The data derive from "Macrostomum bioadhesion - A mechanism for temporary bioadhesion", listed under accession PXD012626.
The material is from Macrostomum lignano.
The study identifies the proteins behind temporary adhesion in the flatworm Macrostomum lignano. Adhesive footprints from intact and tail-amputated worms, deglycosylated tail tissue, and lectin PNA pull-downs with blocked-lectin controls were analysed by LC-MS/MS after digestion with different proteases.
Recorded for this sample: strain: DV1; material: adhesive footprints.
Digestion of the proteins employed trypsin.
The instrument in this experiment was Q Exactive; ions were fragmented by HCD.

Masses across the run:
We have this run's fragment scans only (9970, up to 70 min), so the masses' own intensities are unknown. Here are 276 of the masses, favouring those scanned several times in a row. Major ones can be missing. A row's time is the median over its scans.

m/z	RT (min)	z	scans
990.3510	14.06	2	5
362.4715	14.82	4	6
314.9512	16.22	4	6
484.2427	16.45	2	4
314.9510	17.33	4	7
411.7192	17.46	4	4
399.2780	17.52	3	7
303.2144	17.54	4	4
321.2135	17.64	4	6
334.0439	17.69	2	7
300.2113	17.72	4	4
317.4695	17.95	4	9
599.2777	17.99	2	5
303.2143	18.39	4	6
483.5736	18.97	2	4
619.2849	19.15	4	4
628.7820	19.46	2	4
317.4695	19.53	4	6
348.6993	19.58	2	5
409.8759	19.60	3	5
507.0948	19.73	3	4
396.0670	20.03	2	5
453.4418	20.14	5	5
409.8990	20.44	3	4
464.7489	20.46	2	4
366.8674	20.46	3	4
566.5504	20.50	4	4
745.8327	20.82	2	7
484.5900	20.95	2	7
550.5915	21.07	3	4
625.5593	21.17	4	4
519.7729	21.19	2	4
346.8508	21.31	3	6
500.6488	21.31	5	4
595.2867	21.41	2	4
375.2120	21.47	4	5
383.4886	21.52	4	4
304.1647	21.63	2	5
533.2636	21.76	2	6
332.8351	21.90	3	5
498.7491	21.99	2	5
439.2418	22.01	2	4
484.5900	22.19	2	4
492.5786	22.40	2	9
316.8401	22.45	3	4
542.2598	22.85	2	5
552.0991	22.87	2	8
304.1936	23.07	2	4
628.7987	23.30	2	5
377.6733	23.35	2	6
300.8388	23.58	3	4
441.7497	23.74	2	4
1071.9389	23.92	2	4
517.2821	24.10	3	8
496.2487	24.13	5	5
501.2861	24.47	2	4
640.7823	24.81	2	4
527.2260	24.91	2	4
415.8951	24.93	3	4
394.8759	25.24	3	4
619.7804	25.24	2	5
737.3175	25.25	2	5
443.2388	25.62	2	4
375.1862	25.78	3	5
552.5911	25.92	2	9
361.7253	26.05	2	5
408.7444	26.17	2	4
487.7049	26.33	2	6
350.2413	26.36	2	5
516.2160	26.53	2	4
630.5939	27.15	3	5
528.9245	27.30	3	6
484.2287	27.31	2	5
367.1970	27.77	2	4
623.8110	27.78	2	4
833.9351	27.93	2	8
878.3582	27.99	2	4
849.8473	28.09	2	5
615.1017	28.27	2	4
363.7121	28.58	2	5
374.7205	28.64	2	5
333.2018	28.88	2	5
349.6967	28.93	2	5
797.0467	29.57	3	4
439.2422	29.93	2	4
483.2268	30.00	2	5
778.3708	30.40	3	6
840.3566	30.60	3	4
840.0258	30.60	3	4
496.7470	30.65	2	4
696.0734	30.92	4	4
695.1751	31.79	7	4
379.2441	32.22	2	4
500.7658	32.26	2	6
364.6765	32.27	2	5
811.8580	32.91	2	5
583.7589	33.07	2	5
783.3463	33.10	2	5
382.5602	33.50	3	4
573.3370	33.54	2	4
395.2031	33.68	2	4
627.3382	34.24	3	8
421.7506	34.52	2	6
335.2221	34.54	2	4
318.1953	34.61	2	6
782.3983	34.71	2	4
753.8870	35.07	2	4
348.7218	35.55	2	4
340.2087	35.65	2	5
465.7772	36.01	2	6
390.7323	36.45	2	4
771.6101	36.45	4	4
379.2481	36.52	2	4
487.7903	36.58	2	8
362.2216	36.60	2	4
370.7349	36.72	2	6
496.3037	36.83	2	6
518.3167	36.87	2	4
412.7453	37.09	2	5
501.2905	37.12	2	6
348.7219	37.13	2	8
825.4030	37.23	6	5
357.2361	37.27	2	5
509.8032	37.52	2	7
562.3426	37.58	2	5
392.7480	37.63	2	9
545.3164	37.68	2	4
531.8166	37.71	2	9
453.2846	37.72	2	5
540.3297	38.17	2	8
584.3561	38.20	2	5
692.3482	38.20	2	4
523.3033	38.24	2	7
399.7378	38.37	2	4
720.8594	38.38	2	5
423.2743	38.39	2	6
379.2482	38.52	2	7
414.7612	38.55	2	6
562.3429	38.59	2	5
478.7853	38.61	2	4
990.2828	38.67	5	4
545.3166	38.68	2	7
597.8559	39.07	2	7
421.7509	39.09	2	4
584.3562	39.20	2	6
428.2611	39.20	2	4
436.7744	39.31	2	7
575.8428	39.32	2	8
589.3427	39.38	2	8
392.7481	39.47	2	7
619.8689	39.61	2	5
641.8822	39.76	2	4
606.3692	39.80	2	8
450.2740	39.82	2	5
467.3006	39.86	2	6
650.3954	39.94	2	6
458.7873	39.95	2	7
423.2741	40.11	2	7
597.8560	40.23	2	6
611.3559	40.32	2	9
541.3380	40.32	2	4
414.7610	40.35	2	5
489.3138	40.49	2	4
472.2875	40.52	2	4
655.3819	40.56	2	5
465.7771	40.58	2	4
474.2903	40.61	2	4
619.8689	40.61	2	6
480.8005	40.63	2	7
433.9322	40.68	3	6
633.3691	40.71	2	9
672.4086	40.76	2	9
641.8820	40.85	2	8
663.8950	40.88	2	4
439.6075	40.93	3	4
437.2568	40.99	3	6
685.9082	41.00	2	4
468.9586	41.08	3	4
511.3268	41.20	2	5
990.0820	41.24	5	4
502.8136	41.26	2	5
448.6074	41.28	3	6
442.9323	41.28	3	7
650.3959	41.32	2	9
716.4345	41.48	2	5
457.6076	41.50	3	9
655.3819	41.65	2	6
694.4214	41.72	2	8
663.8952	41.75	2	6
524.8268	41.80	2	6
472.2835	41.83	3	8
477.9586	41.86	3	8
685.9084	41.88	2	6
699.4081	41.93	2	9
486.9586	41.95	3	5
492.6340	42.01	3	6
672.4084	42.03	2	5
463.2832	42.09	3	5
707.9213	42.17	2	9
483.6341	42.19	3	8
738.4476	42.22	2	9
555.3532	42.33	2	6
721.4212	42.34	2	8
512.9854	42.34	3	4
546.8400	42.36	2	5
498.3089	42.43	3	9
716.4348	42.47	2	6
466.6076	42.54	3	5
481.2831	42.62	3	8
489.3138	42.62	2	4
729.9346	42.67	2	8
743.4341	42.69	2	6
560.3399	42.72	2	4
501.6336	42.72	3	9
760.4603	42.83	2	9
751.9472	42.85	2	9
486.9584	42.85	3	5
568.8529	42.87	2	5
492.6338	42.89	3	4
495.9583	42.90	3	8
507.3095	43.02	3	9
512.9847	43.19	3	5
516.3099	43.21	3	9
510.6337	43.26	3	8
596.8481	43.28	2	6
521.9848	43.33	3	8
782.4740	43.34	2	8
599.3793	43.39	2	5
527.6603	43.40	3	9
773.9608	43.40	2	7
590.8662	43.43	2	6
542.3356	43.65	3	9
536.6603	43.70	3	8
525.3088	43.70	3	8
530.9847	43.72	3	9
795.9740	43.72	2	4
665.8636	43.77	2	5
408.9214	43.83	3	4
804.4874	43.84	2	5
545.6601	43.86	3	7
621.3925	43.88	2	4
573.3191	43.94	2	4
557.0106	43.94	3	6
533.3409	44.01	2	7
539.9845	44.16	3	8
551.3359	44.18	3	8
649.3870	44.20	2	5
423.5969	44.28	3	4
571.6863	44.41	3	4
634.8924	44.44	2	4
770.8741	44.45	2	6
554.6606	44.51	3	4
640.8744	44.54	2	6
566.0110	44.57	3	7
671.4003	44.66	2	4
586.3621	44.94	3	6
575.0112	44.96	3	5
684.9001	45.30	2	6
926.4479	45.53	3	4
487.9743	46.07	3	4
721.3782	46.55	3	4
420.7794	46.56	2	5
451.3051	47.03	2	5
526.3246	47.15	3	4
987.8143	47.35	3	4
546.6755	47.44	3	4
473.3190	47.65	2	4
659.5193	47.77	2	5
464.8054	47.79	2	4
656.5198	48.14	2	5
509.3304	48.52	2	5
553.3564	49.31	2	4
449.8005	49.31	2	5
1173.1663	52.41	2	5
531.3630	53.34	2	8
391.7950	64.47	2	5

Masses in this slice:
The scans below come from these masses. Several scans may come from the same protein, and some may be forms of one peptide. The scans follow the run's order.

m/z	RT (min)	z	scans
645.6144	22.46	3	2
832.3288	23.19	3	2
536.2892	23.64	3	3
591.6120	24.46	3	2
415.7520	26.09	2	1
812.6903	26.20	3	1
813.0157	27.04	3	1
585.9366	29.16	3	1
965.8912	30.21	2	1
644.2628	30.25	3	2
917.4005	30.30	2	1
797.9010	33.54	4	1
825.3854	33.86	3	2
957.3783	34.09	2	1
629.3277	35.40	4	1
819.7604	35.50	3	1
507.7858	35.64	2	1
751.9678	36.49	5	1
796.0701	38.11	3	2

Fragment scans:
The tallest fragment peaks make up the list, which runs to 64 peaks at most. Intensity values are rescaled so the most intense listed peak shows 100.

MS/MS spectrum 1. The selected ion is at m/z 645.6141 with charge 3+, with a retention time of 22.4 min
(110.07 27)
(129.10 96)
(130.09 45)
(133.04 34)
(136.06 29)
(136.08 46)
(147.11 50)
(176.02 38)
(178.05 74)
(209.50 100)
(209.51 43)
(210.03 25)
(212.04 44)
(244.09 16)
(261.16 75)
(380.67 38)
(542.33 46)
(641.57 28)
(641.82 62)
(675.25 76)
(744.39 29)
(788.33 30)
Proposed sequence: GGRC[+57.0215]EDINEC[+57.0215]DSPALNK (90%)
From: a variant or close relative of Uncharacterized protein (BOX15_Mlig025420g2, A0A267GDJ0)
Fragment assignments: y1-H2O = 129.10; y1-NH3 = 130.09; Imm-C(cam) = 133.04; y1 = 147.11; y2 = 261.16; y5 = 542.33; b6 = 675.25; y7 = 744.39; b7 = 788.33

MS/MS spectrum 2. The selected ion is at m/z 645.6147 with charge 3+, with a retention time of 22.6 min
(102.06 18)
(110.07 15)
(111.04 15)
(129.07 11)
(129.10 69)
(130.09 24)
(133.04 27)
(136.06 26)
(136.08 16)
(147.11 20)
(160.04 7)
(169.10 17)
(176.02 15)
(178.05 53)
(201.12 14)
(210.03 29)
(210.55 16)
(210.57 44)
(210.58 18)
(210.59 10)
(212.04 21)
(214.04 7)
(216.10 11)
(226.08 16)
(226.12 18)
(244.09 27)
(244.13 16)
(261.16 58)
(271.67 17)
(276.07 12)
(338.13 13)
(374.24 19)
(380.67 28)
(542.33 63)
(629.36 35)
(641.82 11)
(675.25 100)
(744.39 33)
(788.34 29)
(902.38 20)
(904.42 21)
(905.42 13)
Same precursor as scan 1 and at about the same time. Recurring here: scan 1's b6, b7, y1, y2, y5 and y7.
Proposed sequence: GGRC[+57.0215]EDINEC[+57.0215]DSPALNK (99%)
From: a variant or close relative of Uncharacterized protein (BOX15_Mlig025420g2, A0A267GDJ0)
Fragment assignments: Imm-E = 102.06; y1-H2O = 129.10; y1-NH3 = 130.09; Imm-C(cam) = 133.04; y1 = 147.11; internal-PA = 169.10; internal-NE-CO = 216.10; internal-NE-H2O = 226.08; internal-NE = 244.09; y2-NH3 = 244.13; y2 = 261.16; y5(2+) = 271.67; internal-C[+57.0215]D = 276.07; b6(2+) = 338.13; y3 = 374.24; y5 = 542.33; y6 = 629.36; b6 = 675.25; y7 = 744.39; b7 = 788.34; b8 = 902.38; y8 = 904.42

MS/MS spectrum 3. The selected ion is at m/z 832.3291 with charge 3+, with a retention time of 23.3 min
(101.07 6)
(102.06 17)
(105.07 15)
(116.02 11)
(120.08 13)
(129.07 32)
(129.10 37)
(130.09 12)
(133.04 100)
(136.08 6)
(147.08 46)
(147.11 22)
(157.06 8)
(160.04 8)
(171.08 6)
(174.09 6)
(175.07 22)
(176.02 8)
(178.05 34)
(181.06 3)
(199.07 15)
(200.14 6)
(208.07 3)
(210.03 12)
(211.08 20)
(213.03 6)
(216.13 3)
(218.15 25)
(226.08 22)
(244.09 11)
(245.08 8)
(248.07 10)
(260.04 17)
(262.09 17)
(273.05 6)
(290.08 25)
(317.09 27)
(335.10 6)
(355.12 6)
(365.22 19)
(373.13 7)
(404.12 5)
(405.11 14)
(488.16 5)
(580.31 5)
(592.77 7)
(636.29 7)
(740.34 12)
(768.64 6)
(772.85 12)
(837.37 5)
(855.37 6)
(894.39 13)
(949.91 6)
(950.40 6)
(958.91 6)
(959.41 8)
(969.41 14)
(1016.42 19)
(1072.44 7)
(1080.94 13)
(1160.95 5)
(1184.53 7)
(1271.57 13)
Proposed sequence: SSC[+57.0215]EDENEC[+57.0215]LSSKNDC[+57.0215]SQFAK (99%)
From: Uncharacterized protein (BOX15_Mlig025420g2, A0A267GDJ0)
Fragment assignments: Imm-Q = 101.07; Imm-E = 102.06; Imm-F = 120.08; y1-H2O = 129.10; y1-NH3 = 130.09; Imm-C(cam) = 133.04; a2 = 147.08; y1 = 147.11; b2-H2O = 157.06; b2 = 175.07; y2-H2O = 200.14; internal-SK = 216.13; y2 = 218.15; internal-EN-H2O = 226.08; internal-EN = 244.09; internal-ED = 245.08; internal-SC[+57.0215] = 248.07; internal-C[+57.0215]E-CO = 262.09; internal-C[+57.0215]E = 290.08; b3-H2O = 317.09; b3 = 335.10; internal-ENE-H2O = 355.12; y3 = 365.22; internal-ENE = 373.13; internal-NEC[+57.0215] = 404.12; internal-C[+57.0215]ED = 405.11; internal-EDEN = 488.16; y5 = 580.31; y10(2+) = 592.77; y11(2+) = 636.29; y6 = 740.34; y13(2+) = 772.85; y14(2+) = 837.37; y7 = 855.37; y15(2+) = 894.39; y16-H2O(2+) = 949.91; y16-NH3(2+) = 950.40; y16(2+) = 958.91; y16(2+) iso1 = 959.41; y8 = 969.41; y17(2+) = 1016.42; y18-NH3(2+) = 1072.44; y18(2+) = 1080.94; y19(2+) = 1160.95; y10 = 1184.53; y11 = 1271.57

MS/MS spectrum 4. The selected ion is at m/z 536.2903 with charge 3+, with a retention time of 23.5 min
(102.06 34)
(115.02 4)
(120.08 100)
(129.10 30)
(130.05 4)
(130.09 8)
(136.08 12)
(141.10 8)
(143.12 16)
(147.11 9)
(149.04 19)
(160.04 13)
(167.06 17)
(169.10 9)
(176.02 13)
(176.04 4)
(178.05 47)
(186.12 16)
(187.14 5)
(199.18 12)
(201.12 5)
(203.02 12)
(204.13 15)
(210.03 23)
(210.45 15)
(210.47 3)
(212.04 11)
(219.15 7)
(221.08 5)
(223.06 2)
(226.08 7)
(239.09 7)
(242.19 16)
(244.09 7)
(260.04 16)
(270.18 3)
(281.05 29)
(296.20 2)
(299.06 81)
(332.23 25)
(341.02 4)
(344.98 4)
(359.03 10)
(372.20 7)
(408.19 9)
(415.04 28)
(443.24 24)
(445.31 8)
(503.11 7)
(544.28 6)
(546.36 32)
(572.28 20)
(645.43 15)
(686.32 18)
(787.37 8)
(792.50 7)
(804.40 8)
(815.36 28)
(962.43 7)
Proposed sequence: RTNAENEFVTIK[+57.0215]K (75%)
From: Keratin, type II cytoskeletal 1 (KRT1, P04264, Homo sapiens) (or a close relative), a common contaminant, if the peptide is right
Fragment assignments: Imm-E = 102.06; Imm-F = 120.08; y1-H2O = 129.10; y1-NH3 = 130.09; y1 = 147.11; y2 = 332.23; b3 = 372.20; b7(2+) = 408.19; b4 = 443.24; y3 = 445.31; a5 = 544.28; y4 = 546.36; b5 = 572.28; y5 = 645.43; b6 = 686.32; a7 = 787.37; y6 = 792.50; b7 = 815.36; b8 = 962.43

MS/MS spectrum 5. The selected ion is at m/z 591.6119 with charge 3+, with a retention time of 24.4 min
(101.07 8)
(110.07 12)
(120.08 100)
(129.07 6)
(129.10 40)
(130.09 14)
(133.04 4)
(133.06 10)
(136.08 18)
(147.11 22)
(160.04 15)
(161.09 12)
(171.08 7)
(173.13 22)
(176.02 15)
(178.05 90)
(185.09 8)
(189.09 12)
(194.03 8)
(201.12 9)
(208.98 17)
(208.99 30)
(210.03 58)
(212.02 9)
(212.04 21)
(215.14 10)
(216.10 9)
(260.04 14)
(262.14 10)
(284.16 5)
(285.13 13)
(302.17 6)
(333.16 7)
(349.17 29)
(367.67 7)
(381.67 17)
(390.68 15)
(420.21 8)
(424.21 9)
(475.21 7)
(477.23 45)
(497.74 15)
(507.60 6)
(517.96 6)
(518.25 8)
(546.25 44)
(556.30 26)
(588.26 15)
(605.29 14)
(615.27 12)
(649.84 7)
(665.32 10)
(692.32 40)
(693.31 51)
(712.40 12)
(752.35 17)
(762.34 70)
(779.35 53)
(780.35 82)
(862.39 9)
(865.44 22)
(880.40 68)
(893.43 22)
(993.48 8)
Proposed sequence: C[+57.0215]RSAAFSITSSQGASDK (99%)
From: Uncharacterized protein (BOX15_Mlig025420g2, A0A267GDJ0)
Fragment assignments: Imm-Q = 101.07; Imm-F = 120.08; internal-GA = 129.07; y1-H2O = 129.10; y1-NH3 = 130.09; a1 = 133.04; y1 = 147.11; internal-TS-CO = 161.09; internal-TS-H2O = 171.08; internal-SI-CO = 173.13; internal-TS = 189.09; internal-SI = 201.12; internal-IT = 215.14; internal-SQ = 216.10; y2 = 262.14; internal-SIT-H2O = 284.16; internal-SIT = 302.17; y3 = 349.17; b7-H2O(2+) = 381.67; b7(2+) = 390.68; y4 = 420.21; b4 = 475.21; y5 = 477.23; b9(2+) = 497.74; a5 = 518.25; b5 = 546.25; y6-NH3 = 588.26; y6 = 605.29; a6 = 665.32; y7 = 692.32; b6 = 693.31; a7 = 752.35; b7-H2O = 762.34; y8 = 779.35; b7 = 780.35; y9-H2O = 862.39; a8 = 865.44; y9 = 880.40; b8 = 893.43; y10 = 993.48

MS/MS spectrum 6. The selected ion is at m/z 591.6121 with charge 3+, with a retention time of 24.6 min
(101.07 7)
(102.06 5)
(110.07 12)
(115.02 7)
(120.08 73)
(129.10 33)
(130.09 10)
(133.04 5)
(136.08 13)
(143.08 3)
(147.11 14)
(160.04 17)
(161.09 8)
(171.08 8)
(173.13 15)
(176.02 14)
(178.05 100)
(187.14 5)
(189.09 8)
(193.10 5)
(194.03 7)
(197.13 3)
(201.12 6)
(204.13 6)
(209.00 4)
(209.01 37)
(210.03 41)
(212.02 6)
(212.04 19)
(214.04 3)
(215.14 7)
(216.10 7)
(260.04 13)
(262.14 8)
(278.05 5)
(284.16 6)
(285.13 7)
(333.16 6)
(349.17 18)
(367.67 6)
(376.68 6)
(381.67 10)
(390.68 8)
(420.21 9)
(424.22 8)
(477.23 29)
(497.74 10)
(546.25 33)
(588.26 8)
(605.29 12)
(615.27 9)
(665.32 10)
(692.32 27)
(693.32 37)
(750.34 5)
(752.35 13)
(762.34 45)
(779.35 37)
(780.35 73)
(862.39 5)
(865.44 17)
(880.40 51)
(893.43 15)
Same precursor as scan 5 and at about the same time. Shared peaks include that scan's y2, y3, y4, y5, y6, y7, y8 and y9.
Proposed sequence: C[+57.0215]RSAAFSITSSQGASDK (99%)
From: Uncharacterized protein (BOX15_Mlig025420g2, A0A267GDJ0)
Fragment assignments: Imm-Q = 101.07; Imm-F = 120.08; y1-H2O = 129.10; y1-NH3 = 130.09; a1 = 133.04; internal-AA = 143.08; y1 = 147.11; internal-TS-CO = 161.09; internal-TS-H2O = 171.08; internal-SI-CO = 173.13; internal-IT-CO = 187.14; internal-TS = 189.09; internal-IT-H2O = 197.13; internal-SI = 201.12; internal-IT = 215.14; internal-SQ = 216.10; y2 = 262.14; y3 = 349.17; b7-H2O(2+) = 381.67; b7(2+) = 390.68; y4 = 420.21; y5 = 477.23; b9(2+) = 497.74; b5 = 546.25; y6-NH3 = 588.26; y6 = 605.29; a6 = 665.32; y7 = 692.32; b6 = 693.32; a7 = 752.35; b7-H2O = 762.34; y8 = 779.35; b7 = 780.35; y9-H2O = 862.39; a8 = 865.44; y9 = 880.40; b8 = 893.43

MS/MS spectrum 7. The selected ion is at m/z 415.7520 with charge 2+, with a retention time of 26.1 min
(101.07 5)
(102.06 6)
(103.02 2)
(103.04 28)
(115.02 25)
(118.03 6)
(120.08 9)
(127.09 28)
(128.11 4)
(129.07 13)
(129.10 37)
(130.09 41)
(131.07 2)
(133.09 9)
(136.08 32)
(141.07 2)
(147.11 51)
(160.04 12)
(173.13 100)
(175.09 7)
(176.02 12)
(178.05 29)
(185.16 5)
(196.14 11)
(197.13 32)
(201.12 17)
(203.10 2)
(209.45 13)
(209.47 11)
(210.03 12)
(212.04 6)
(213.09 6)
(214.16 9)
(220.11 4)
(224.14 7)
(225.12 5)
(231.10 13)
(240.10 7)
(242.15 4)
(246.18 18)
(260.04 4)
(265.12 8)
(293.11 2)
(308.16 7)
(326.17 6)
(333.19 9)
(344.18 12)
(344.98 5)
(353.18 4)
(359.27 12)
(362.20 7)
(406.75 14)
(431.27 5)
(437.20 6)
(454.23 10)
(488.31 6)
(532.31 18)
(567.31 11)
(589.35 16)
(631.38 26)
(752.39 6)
Proposed sequence: QLTELVK (99%)
From: Uncharacterized protein (BOX15_Mlig025420g2, A0A267GDJ0)
Fragment assignments: a1 = 101.07; Imm-E = 102.06; y1-H2O = 129.10; y1-NH3 = 130.09; y1 = 147.11; a2 = 214.16; b2-H2O = 224.14; b2-NH3 = 225.12; b2 = 242.15; y2 = 246.18; b3-NH3 = 326.17; internal-LTE = 344.18; y3 = 359.27; precursor-H2O(2+) = 406.75; b4-H2O = 454.23; y4 = 488.31; b5-H2O = 567.31; y5 = 589.35

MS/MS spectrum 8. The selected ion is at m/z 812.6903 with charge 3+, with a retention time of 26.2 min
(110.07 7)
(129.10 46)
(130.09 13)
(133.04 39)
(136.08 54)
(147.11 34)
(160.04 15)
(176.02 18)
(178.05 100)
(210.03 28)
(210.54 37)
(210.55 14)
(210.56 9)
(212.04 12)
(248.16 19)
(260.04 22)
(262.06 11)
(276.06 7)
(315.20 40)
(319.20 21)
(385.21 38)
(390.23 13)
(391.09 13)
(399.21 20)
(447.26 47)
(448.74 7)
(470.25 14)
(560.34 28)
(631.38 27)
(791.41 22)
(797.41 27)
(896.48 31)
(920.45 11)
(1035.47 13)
Proposed sequence: KGFHGNGVVC[+57.0215]DDDDEC[+57.0215]ALGAATK (99%)
From: Uncharacterized protein (BOX15_Mlig025420g2, A0A267GDJ0)
Fragment assignments: Imm-H = 110.07; y1-H2O = 129.10; y1-NH3 = 130.09; Imm-C(cam) = 133.04; y1 = 147.11; y2 = 248.16; internal-C[+57.0215]D = 276.06; y3 = 319.20; y4 = 390.23; internal-C[+57.0215]DD = 391.09; b8(2+) = 399.21; y5 = 447.26; b9(2+) = 448.74; b4 = 470.25; y6 = 560.34; y7 = 631.38; y8 = 791.41; b8 = 797.41; b9 = 896.48; y9 = 920.45; y10 = 1035.47

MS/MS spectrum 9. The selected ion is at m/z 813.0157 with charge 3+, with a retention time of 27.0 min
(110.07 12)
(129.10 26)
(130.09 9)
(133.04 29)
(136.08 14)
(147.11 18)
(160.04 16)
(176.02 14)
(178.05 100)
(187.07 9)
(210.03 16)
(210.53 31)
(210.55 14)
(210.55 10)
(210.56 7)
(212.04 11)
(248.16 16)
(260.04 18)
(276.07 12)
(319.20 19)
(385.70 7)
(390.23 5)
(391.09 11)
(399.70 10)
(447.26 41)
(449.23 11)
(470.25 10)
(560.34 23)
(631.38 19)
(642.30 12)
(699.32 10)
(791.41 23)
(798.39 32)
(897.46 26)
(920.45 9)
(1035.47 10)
Against scan 8, this peptide measures about 0.98 Da heavier. The peaks in common include that scan's y3, y4, y5, y6, y7, y8, y9 and y10. Moved by the same mass, divided by the ion's charge: that scan's b8 to 798.39, b8(2+) to 399.70, b9 to 897.46, b9(2+) to 449.23.
Proposed sequence: KGFHGN[+0.9840]GVVC[+57.0215]DDDDEC[+57.0215]ALGAATK (95%)
From: Uncharacterized protein (BOX15_Mlig025420g2, A0A267GDJ0)
Fragment assignments: Imm-H = 110.07; y1-H2O = 129.10; y1-NH3 = 130.09; Imm-C(cam) = 133.04; y1 = 147.11; y2 = 248.16; internal-C[+57.0215]D = 276.07; y3 = 319.20; y4 = 390.23; internal-C[+57.0215]DD = 391.09; b8(2+) = 399.70; y5 = 447.26; b9(2+) = 449.23; b4 = 470.25; y6 = 560.34; y7 = 631.38; b6 = 642.30; b7 = 699.32; y8 = 791.41; b8 = 798.39; b9 = 897.46; y9 = 920.45; y10 = 1035.47

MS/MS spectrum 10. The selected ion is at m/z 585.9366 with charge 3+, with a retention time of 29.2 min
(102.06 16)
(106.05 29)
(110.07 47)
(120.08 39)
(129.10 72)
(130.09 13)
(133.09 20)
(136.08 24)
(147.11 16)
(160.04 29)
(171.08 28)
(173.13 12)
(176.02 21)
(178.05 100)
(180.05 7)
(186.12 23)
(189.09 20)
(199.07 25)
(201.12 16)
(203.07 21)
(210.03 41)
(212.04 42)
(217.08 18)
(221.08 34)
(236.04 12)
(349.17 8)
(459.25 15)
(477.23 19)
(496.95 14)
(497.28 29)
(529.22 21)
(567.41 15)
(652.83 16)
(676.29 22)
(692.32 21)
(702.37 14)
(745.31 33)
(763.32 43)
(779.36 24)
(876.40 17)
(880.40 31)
Relative to scan 5, the neutral mass is about 17.03 Da lighter. Recurring here: that scan's y1, y3, y5, y7, y8 and y9. Moved by the same mass: scan 5's b5 to 529.22, b6 to 676.29, b7 to 763.32, b8 to 876.40.
Proposed sequence: C[+39.9949]RSAAFSITSSQGASDK (70%)
From: Uncharacterized protein (BOX15_Mlig025420g2, A0A267GDJ0), if the peptide is right
Fragment assignments: Imm-F = 120.08; y1-H2O = 129.10; y1-NH3 = 130.09; y1 = 147.11; y3 = 349.17; y5 = 477.23; b5 = 529.22; b6 = 676.29; y7 = 692.32; b7-H2O = 745.31; b7 = 763.32; y8 = 779.36; b8 = 876.40; y9 = 880.40

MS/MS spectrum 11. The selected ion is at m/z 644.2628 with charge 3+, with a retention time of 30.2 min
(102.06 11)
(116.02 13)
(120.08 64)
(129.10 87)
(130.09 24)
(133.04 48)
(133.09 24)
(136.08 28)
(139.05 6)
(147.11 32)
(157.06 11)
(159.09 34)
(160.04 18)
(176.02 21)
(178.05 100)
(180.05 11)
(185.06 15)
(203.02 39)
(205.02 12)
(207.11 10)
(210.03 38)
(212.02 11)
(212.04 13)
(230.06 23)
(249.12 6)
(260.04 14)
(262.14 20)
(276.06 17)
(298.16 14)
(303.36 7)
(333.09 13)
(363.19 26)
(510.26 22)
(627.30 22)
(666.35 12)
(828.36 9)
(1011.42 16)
Proposed sequence: C[+57.0215]DGSADWKDDDGVFTDK (99%)
From: Uncharacterized protein (BOX15_Mlig025420g2, A0A267GDJ0)
Fragment assignments: Imm-F = 120.08; y1-H2O = 129.10; y1-NH3 = 130.09; a1 = 133.04; y1 = 147.11; Imm-W = 159.09; y2 = 262.14; b2 = 276.06; b3 = 333.09; y3 = 363.19; y4 = 510.26; y6 = 666.35; y15(2+) = 828.36; y9 = 1011.42

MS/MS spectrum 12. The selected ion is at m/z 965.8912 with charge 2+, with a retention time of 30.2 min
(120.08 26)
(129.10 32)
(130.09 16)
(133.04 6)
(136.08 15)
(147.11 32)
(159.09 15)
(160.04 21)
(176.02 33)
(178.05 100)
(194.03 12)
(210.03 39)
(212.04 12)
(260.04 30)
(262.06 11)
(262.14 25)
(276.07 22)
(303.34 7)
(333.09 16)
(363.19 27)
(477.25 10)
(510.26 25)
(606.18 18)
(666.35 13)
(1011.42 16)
The same neutral mass as scan 11, at another charge and at about the same time. Shared peaks include that scan's b2, b3, y1, y2, y3, y4, y6 and y9.
Proposed sequence: C[+57.0215]DGSADWKDDDGVFTDK (99%)
From: Uncharacterized protein (BOX15_Mlig025420g2, A0A267GDJ0)
Fragment assignments: Imm-F = 120.08; y1-H2O = 129.10; y1-NH3 = 130.09; a1 = 133.04; y1 = 147.11; Imm-W = 159.09; y2 = 262.14; b2 = 276.07; b3 = 333.09; y3 = 363.19; y4 = 510.26; b6 = 606.18; y6 = 666.35; y9 = 1011.42

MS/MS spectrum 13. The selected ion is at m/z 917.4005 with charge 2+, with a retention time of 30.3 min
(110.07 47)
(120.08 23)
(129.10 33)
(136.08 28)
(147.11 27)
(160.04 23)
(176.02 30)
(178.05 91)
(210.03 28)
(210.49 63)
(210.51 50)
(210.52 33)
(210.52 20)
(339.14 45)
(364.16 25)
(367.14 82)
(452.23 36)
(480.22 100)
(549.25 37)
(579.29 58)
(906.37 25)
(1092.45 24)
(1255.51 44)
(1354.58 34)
Proposed sequence: DGGHLVYWGDNAGGAGC[+57.0215]K (90%)
From: Uncharacterized protein (BOX15_Mlig025420g2, A0A267GDJ0)
Fragment assignments: Imm-H = 110.07; y1-H2O = 129.10; Imm-Y = 136.08; y1 = 147.11; a4 = 339.14; y3 = 364.16; b4 = 367.14; a5 = 452.23; b5 = 480.22; y6 = 549.25; b6 = 579.29; y10 = 906.37; y11 = 1092.45; y12 = 1255.51; y13 = 1354.58

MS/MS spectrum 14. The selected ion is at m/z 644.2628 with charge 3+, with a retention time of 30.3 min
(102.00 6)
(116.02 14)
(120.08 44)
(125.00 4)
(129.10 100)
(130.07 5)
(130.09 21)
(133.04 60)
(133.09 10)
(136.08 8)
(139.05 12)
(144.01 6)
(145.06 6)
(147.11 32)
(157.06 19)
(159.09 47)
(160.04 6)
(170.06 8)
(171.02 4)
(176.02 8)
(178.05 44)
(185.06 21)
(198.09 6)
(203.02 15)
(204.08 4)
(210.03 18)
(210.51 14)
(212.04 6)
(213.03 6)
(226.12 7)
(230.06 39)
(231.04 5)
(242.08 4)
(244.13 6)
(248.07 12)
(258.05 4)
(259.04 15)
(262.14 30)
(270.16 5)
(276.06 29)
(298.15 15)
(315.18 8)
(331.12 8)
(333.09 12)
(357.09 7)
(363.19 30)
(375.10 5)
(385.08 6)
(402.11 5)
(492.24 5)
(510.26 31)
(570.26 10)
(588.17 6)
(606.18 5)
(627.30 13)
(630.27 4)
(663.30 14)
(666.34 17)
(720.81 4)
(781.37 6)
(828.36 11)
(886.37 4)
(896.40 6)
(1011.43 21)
The same precursor as scan 11 and at about the same time. Shared peaks include scan 11's b3, y1, y2, y3, y4, y6, y9 and y15(2+).
Proposed sequence: C[+57.0215]DGSADWKDDDGVFTDK (99%)
From: Uncharacterized protein (BOX15_Mlig025420g2, A0A267GDJ0)
Fragment assignments: Imm-F = 120.08; y1-H2O = 129.10; y1-NH3 = 130.09; a1 = 133.04; internal-GS = 145.06; y1 = 147.11; Imm-W = 159.09; y2-H2O = 244.13; a2 = 248.07; b2-H2O = 258.05; y2 = 262.14; b2 = 276.06; internal-WK = 315.18; internal-DGSA = 331.12; b3 = 333.09; y3 = 363.19; b4-H2O = 402.11; y4-H2O = 492.24; y4 = 510.26; y10(2+) = 570.26; b6-H2O = 588.17; b6 = 606.18; y11(2+) = 663.30; y6 = 666.34; y12(2+) = 720.81; y7 = 781.37; y15(2+) = 828.36; y8 = 896.40; y9 = 1011.43

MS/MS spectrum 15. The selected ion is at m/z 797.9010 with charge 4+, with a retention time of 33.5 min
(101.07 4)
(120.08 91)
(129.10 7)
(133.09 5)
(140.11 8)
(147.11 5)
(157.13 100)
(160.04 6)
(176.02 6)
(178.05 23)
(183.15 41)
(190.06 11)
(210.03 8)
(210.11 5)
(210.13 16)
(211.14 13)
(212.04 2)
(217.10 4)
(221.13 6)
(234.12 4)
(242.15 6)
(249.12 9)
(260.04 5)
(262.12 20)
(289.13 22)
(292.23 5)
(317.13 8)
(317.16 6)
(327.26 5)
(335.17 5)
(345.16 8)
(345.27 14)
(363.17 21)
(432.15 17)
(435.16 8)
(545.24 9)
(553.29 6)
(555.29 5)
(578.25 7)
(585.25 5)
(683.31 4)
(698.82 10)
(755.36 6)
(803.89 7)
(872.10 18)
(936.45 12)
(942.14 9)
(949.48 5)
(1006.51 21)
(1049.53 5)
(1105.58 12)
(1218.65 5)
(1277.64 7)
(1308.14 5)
Proposed sequence: GGFTPIPGRC[+57.0215]NPGGETEIQIVGGC[+57.0215]VRTTQK at M+2 (85%)
From: Uncharacterized protein (BOX15_Mlig025420g2, A0A267GDJ0)
Fragment assignments: Imm-Q = 101.07; Imm-F = 120.08; y1-H2O = 129.10; y1 = 147.11; a3 = 234.12; b3 = 262.12; internal-GC[+57.0215]V = 317.13; a4 = 335.17; b4-H2O = 345.16; b4 = 363.17; y10(2+) = 553.29; b6-H2O = 555.29; internal-PGRC[+57.0215]N = 585.25; y24(3+) = 872.10; y26(3+) = 942.14; y8 = 949.48; y9 = 1006.51; y10 = 1105.58; y11 = 1218.65

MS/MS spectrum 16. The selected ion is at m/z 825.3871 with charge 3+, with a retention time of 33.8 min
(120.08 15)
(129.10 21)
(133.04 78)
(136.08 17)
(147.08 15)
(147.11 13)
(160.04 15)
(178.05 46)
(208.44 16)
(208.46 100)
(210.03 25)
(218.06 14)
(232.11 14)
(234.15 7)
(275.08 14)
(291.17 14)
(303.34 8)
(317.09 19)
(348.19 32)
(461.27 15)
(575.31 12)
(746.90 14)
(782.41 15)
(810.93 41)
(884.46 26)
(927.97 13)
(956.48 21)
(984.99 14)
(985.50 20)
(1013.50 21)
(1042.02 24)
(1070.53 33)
Proposed sequence: SSC[+57.0215]GGGGGSFGAGGGFGSRSLVNLGGSK (99%)
From: Keratin, type II cytoskeletal 1 (KRT1, P04264, Homo sapiens) (or a close relative), a common contaminant
Fragment assignments: Imm-F = 120.08; y1-H2O = 129.10; Imm-C(cam) = 133.04; a2 = 147.08; y1 = 147.11; internal-C[+57.0215]G = 218.06; y2 = 234.15; internal-C[+57.0215]GG = 275.08; y3 = 291.17; b3-H2O = 317.09; y4 = 348.19; y5 = 461.27; y6 = 575.31; y16(2+) = 746.90; y17(2+) = 782.41; y18(2+) = 810.93; y19(2+) = 884.46; y20(2+) = 927.97; y21(2+) = 956.48; y22(2+) = 984.99; y22(2+) iso1 = 985.50; y23(2+) = 1013.50; y24(2+) = 1042.02; y25(2+) = 1070.53

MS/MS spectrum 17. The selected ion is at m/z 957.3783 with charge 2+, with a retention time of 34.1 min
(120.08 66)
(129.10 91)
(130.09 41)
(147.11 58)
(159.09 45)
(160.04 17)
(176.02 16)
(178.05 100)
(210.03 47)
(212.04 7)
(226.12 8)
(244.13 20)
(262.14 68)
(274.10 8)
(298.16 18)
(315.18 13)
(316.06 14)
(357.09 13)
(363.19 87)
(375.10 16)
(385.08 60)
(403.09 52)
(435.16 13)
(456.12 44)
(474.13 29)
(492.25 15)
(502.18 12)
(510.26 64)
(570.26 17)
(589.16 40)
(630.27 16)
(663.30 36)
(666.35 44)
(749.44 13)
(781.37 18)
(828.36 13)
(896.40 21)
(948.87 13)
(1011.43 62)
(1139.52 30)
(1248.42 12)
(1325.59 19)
Relative to scan 11, this peptide measures about 17.02 Da lighter. Recurring here: scan 11's y1, y2, y3, y4, y6, y9 and y15(2+). Moved by the same mass: scan 11's b3 to 316.06.
Proposed sequence: C[+39.9949]DGSADWKDDDGVFTDK (75%)
From: Uncharacterized protein (BOX15_Mlig025420g2, A0A267GDJ0), if the peptide is right
Fragment assignments: Imm-F = 120.08; y1-H2O = 129.10; y1-NH3 = 130.09; y1 = 147.11; Imm-W = 159.09; y2-H2O = 244.13; y2 = 262.14; internal-SAD = 274.10; internal-WK = 315.18; b3 = 316.06; y3 = 363.19; a4 = 375.10; b4-H2O = 385.08; b4 = 403.09; b5-H2O = 456.12; b5 = 474.13; y4-H2O = 492.25; y4 = 510.26; y10(2+) = 570.26; b6 = 589.16; y11(2+) = 663.30; y6 = 666.35; y7 = 781.37; y15(2+) = 828.36; y8 = 896.40; precursor-NH3(2+) = 948.87; y9 = 1011.43; y10 = 1139.52; b11 = 1248.42; y11 = 1325.59

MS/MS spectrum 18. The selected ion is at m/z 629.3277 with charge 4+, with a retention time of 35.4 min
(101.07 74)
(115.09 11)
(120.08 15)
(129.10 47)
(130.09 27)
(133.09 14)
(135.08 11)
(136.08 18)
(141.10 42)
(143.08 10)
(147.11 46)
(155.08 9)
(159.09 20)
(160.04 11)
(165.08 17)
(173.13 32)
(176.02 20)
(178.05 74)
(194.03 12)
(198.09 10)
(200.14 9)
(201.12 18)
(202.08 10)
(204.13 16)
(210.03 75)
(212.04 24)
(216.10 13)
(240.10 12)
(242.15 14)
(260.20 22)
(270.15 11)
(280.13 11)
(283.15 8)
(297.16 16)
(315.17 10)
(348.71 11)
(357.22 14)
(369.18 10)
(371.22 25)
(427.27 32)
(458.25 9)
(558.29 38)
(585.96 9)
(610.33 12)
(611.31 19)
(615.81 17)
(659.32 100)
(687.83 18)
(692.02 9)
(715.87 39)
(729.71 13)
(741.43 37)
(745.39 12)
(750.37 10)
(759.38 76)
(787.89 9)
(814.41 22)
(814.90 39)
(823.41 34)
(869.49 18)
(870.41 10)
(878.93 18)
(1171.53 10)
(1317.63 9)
Proposed sequence: [+57.0215]-KQISNLQQSISDAEQRGENALK (60%); K[+57.0215]QISNLQQSISDAEQRGENALK (5%)
From: Keratin, type II cytoskeletal 1 (KRT1, P04264, Homo sapiens) (or a close relative), a common contaminant, if the peptide is right
Fragment assignments (best match): Imm-Q = 101.07; y1-H2O = 129.10; y1-NH3 = 130.09; y1 = 147.11; internal-IS-CO = 173.13; internal-QS-H2O = 198.09; internal-IS = 201.12; internal-SN = 202.08; internal-QS = 216.10; internal-QI = 242.15; y2 = 260.20; b2-NH3 = 297.16; internal-ISN = 315.17; b6(2+) = 371.22; b3 = 427.27; y8(2+) = 458.25; y10(2+) = 558.29; b5-H2O = 610.33; b5-NH3 = 611.31; y11(2+) = 615.81; y12(2+) = 659.32; y13(2+) = 715.87; b6 = 741.43; y14(2+) = 759.38; y15-H2O(2+) = 814.41; y15-NH3(2+) = 814.90; y15(2+) = 823.41; b7 = 869.49; y16-NH3(2+) = 878.93; y12 = 1317.63

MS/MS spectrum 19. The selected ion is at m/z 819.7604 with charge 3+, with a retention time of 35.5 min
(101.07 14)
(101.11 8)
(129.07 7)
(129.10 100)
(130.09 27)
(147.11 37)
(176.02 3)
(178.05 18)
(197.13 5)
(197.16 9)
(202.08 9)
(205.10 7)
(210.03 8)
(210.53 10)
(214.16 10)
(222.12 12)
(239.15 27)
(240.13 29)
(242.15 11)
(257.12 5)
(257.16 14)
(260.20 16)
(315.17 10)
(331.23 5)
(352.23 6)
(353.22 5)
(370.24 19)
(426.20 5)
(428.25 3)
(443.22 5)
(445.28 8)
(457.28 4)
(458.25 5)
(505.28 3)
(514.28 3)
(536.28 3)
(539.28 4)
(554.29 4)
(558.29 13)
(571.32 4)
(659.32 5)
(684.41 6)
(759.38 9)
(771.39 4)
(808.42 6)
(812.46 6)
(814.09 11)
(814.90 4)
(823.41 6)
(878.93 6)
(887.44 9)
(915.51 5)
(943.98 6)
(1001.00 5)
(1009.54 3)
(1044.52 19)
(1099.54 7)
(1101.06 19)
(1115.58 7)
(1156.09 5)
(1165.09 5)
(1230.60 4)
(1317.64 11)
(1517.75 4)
Proposed sequence: KQISNLQQSISDAEQRGENALK (99%)
From: Keratin, type II cytoskeletal 1 (KRT1, P04264, Homo sapiens) (or a close relative), a common contaminant
Fragment assignments: Imm-Q = 101.07; a1 = 101.11; y1-H2O = 129.10; y1-NH3 = 130.09; y1 = 147.11; internal-SN = 202.08; internal-QI-CO = 214.16; b2-H2O = 239.15; b2-NH3 = 240.13; internal-QI = 242.15; internal-QQ = 257.12; b2 = 257.16; y2 = 260.20; internal-ISN = 315.17; y3 = 331.23; b3-H2O = 352.23; b3-NH3 = 353.22; b3 = 370.24; y4-NH3 = 428.25; internal-QISN = 443.22; y4 = 445.28; b4 = 457.28; y8(2+) = 458.25; b9-H2O(2+) = 505.28; b9(2+) = 514.28; b5-NH3 = 554.29; y10(2+) = 558.29; b5 = 571.32; y12(2+) = 659.32; y14(2+) = 759.38; b7 = 812.46; precursor-NH3(3+) = 814.09; y15-NH3(2+) = 814.90; y15(2+) = 823.41; y16-NH3(2+) = 878.93; y16(2+) = 887.44; y8 = 915.51; y17(2+) = 943.98; y18(2+) = 1001.00; b9-H2O = 1009.54; b20(2+) = 1099.54; y20(2+) = 1101.06; y10 = 1115.58; b21(2+) = 1156.09; y21(2+) = 1165.09; y11 = 1230.60; y12 = 1317.64; y14 = 1517.75

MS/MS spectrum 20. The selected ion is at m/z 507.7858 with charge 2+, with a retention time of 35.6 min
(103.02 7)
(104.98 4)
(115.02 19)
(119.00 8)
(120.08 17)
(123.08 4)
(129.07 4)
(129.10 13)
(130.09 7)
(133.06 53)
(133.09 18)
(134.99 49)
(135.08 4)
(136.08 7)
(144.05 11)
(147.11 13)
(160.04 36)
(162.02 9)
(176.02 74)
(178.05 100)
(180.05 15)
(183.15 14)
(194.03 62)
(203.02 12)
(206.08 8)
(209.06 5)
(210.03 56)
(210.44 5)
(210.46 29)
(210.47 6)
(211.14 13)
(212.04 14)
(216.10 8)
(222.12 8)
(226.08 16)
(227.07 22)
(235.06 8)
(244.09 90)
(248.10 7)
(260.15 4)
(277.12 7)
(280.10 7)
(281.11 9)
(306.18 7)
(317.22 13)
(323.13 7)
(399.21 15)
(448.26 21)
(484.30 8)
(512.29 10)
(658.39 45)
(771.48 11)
Proposed sequence: DQLPIMGIK (90%)
From: Uncharacterized protein (BOX15_Mlig025420g2, A0A267GDJ0)
Fragment assignments: y1-H2O = 129.10; y1-NH3 = 130.09; y1 = 147.11; a2 = 216.10; b2-H2O = 226.08; b2-NH3 = 227.07; b2 = 244.09; y3 = 317.22; internal-PIMG = 399.21; y4 = 448.26; internal-PIMGI = 512.29; y6 = 658.39; y7 = 771.48

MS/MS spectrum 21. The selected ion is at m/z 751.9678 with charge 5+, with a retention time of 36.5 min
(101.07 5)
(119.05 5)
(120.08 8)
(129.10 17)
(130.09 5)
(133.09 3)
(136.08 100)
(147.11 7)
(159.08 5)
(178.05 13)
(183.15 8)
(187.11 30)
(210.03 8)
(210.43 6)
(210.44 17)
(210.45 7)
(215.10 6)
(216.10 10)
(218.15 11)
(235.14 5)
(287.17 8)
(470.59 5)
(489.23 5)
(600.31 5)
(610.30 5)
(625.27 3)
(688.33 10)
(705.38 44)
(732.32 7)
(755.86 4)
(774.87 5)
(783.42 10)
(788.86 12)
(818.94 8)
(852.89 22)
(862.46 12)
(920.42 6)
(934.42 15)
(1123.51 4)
Proposed sequence: DVDPASRERC[+57.0215]YNIQYYSAGVPINHEQVNFLAK at M+2 (90%)
From: Uncharacterized protein (BOX15_Mlig025420g2, A0A267GDJ0)
Fragment assignments: Imm-Q = 101.07; Imm-F = 120.08; y1-H2O = 129.10; y1-NH3 = 130.09; Imm-Y = 136.08; y1 = 147.11; internal-AS = 159.08; a2 = 187.11; b2 = 215.10; internal-SAG = 216.10; y2 = 218.15; y12(3+) = 470.59; y10(2+) = 600.31; y12(2+) = 705.38; b12(2+) = 732.32; y14(2+) = 783.42; b13(2+) = 788.86; y15(2+) = 818.94; b14(2+) = 852.89; y16(2+) = 862.46; b15(2+) = 934.42; b19(2+) = 1123.51

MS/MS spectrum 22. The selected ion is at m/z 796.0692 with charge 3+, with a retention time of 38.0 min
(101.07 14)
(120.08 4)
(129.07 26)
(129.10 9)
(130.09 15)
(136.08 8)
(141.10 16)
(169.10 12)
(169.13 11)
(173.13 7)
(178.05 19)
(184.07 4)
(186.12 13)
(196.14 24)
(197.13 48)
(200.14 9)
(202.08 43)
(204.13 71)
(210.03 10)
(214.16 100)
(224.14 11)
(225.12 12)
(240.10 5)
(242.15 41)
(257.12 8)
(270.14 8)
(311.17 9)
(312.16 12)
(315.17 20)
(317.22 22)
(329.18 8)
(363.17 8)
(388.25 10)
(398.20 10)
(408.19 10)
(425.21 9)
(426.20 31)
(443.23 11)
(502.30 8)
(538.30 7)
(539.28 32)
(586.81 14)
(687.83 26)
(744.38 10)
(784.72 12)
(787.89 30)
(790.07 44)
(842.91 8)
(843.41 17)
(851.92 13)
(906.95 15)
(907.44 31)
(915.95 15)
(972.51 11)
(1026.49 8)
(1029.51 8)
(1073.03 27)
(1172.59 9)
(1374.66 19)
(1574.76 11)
Proposed sequence: none found

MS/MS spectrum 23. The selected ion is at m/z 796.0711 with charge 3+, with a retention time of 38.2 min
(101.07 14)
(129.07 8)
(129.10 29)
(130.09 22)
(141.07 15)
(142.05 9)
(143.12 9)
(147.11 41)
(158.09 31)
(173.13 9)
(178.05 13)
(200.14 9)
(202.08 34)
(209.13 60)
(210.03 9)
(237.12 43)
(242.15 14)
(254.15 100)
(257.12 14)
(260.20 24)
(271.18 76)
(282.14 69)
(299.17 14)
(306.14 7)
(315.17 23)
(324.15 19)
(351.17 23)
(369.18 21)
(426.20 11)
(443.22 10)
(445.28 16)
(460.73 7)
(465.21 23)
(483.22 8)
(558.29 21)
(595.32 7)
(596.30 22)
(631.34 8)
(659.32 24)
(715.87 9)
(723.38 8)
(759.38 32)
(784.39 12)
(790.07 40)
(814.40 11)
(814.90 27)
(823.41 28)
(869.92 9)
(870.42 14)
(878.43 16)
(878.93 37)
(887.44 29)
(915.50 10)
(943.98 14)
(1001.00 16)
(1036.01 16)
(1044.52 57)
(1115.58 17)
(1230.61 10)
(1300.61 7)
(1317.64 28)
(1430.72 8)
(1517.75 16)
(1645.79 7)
Proposed sequence: none found

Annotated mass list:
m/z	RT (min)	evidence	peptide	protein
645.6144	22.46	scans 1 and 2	GGRC[+57.0215]EDINEC[+57.0215]DSPALNK	a variant or close relative of Uncharacterized protein (A0A267GDJ0)
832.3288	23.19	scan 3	SSC[+57.0215]EDENEC[+57.0215]LSSKNDC[+57.0215]SQFAK	Uncharacterized protein (A0A267GDJ0)
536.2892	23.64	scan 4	RTNAENEFVTIK[+57.0215]K (uncertain)	KRT1 of Homo sapiens (or a close relative), a contaminant, if the peptide is right
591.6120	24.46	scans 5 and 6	C[+57.0215]RSAAFSITSSQGASDK	Uncharacterized protein (A0A267GDJ0)
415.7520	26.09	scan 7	QLTELVK	Uncharacterized protein (A0A267GDJ0)
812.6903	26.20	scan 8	KGFHGNGVVC[+57.0215]DDDDEC[+57.0215]ALGAATK	Uncharacterized protein (A0A267GDJ0)
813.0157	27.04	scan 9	KGFHGN[+0.9840]GVVC[+57.0215]DDDDEC[+57.0215]ALGAATK	Uncharacterized protein (A0A267GDJ0)
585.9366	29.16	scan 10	C[+39.9949]RSAAFSITSSQGASDK (uncertain)	Uncharacterized protein (A0A267GDJ0), if the peptide is right
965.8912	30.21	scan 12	C[+57.0215]DGSADWKDDDGVFTDK	Uncharacterized protein (A0A267GDJ0)
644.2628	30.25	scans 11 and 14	C[+57.0215]DGSADWKDDDGVFTDK	Uncharacterized protein (A0A267GDJ0)
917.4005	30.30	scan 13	DGGHLVYWGDNAGGAGC[+57.0215]K	Uncharacterized protein (A0A267GDJ0)
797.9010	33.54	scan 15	GGFTPIPGRC[+57.0215]NPGGETEIQIVGGC[+57.0215]VRTTQK at M+2	Uncharacterized protein (A0A267GDJ0)
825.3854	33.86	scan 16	SSC[+57.0215]GGGGGSFGAGGGFGSRSLVNLGGSK	KRT1 of Homo sapiens (or a close relative), a contaminant
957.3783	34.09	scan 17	C[+39.9949]DGSADWKDDDGVFTDK (uncertain)	Uncharacterized protein (A0A267GDJ0), if the peptide is right
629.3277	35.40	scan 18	[+57.0215]-KQISNLQQSISDAEQRGENALK (uncertain)	KRT1 of Homo sapiens (or a close relative), a contaminant, if the peptide is right
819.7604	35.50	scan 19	KQISNLQQSISDAEQRGENALK	KRT1 of Homo sapiens (or a close relative), a contaminant
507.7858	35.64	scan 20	DQLPIMGIK	Uncharacterized protein (A0A267GDJ0)
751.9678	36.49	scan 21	DVDPASRERC[+57.0215]YNIQYYSAGVPINHEQVNFLAK at M+2	Uncharacterized protein (A0A267GDJ0)
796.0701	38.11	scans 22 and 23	unknown	-

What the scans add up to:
- Scans 1, 2, 3, 5, 6, 7, 8, 9, 11, 12, 13, 14, 15, 20 and 21: 10 peptides of Uncharacterized protein (BOX15_Mlig025420g2, A0A267GDJ0) or of its close relatives. Scans 10 and 17 may belong here too.
- Scans 16 and 19: 2 peptides of Keratin, type II cytoskeletal 1 (KRT1, P04264, Homo sapiens), a common contaminant. These scans cover residues 47-74 and 417-438 of its 644 residues. Scans 4 and 18 may belong here too.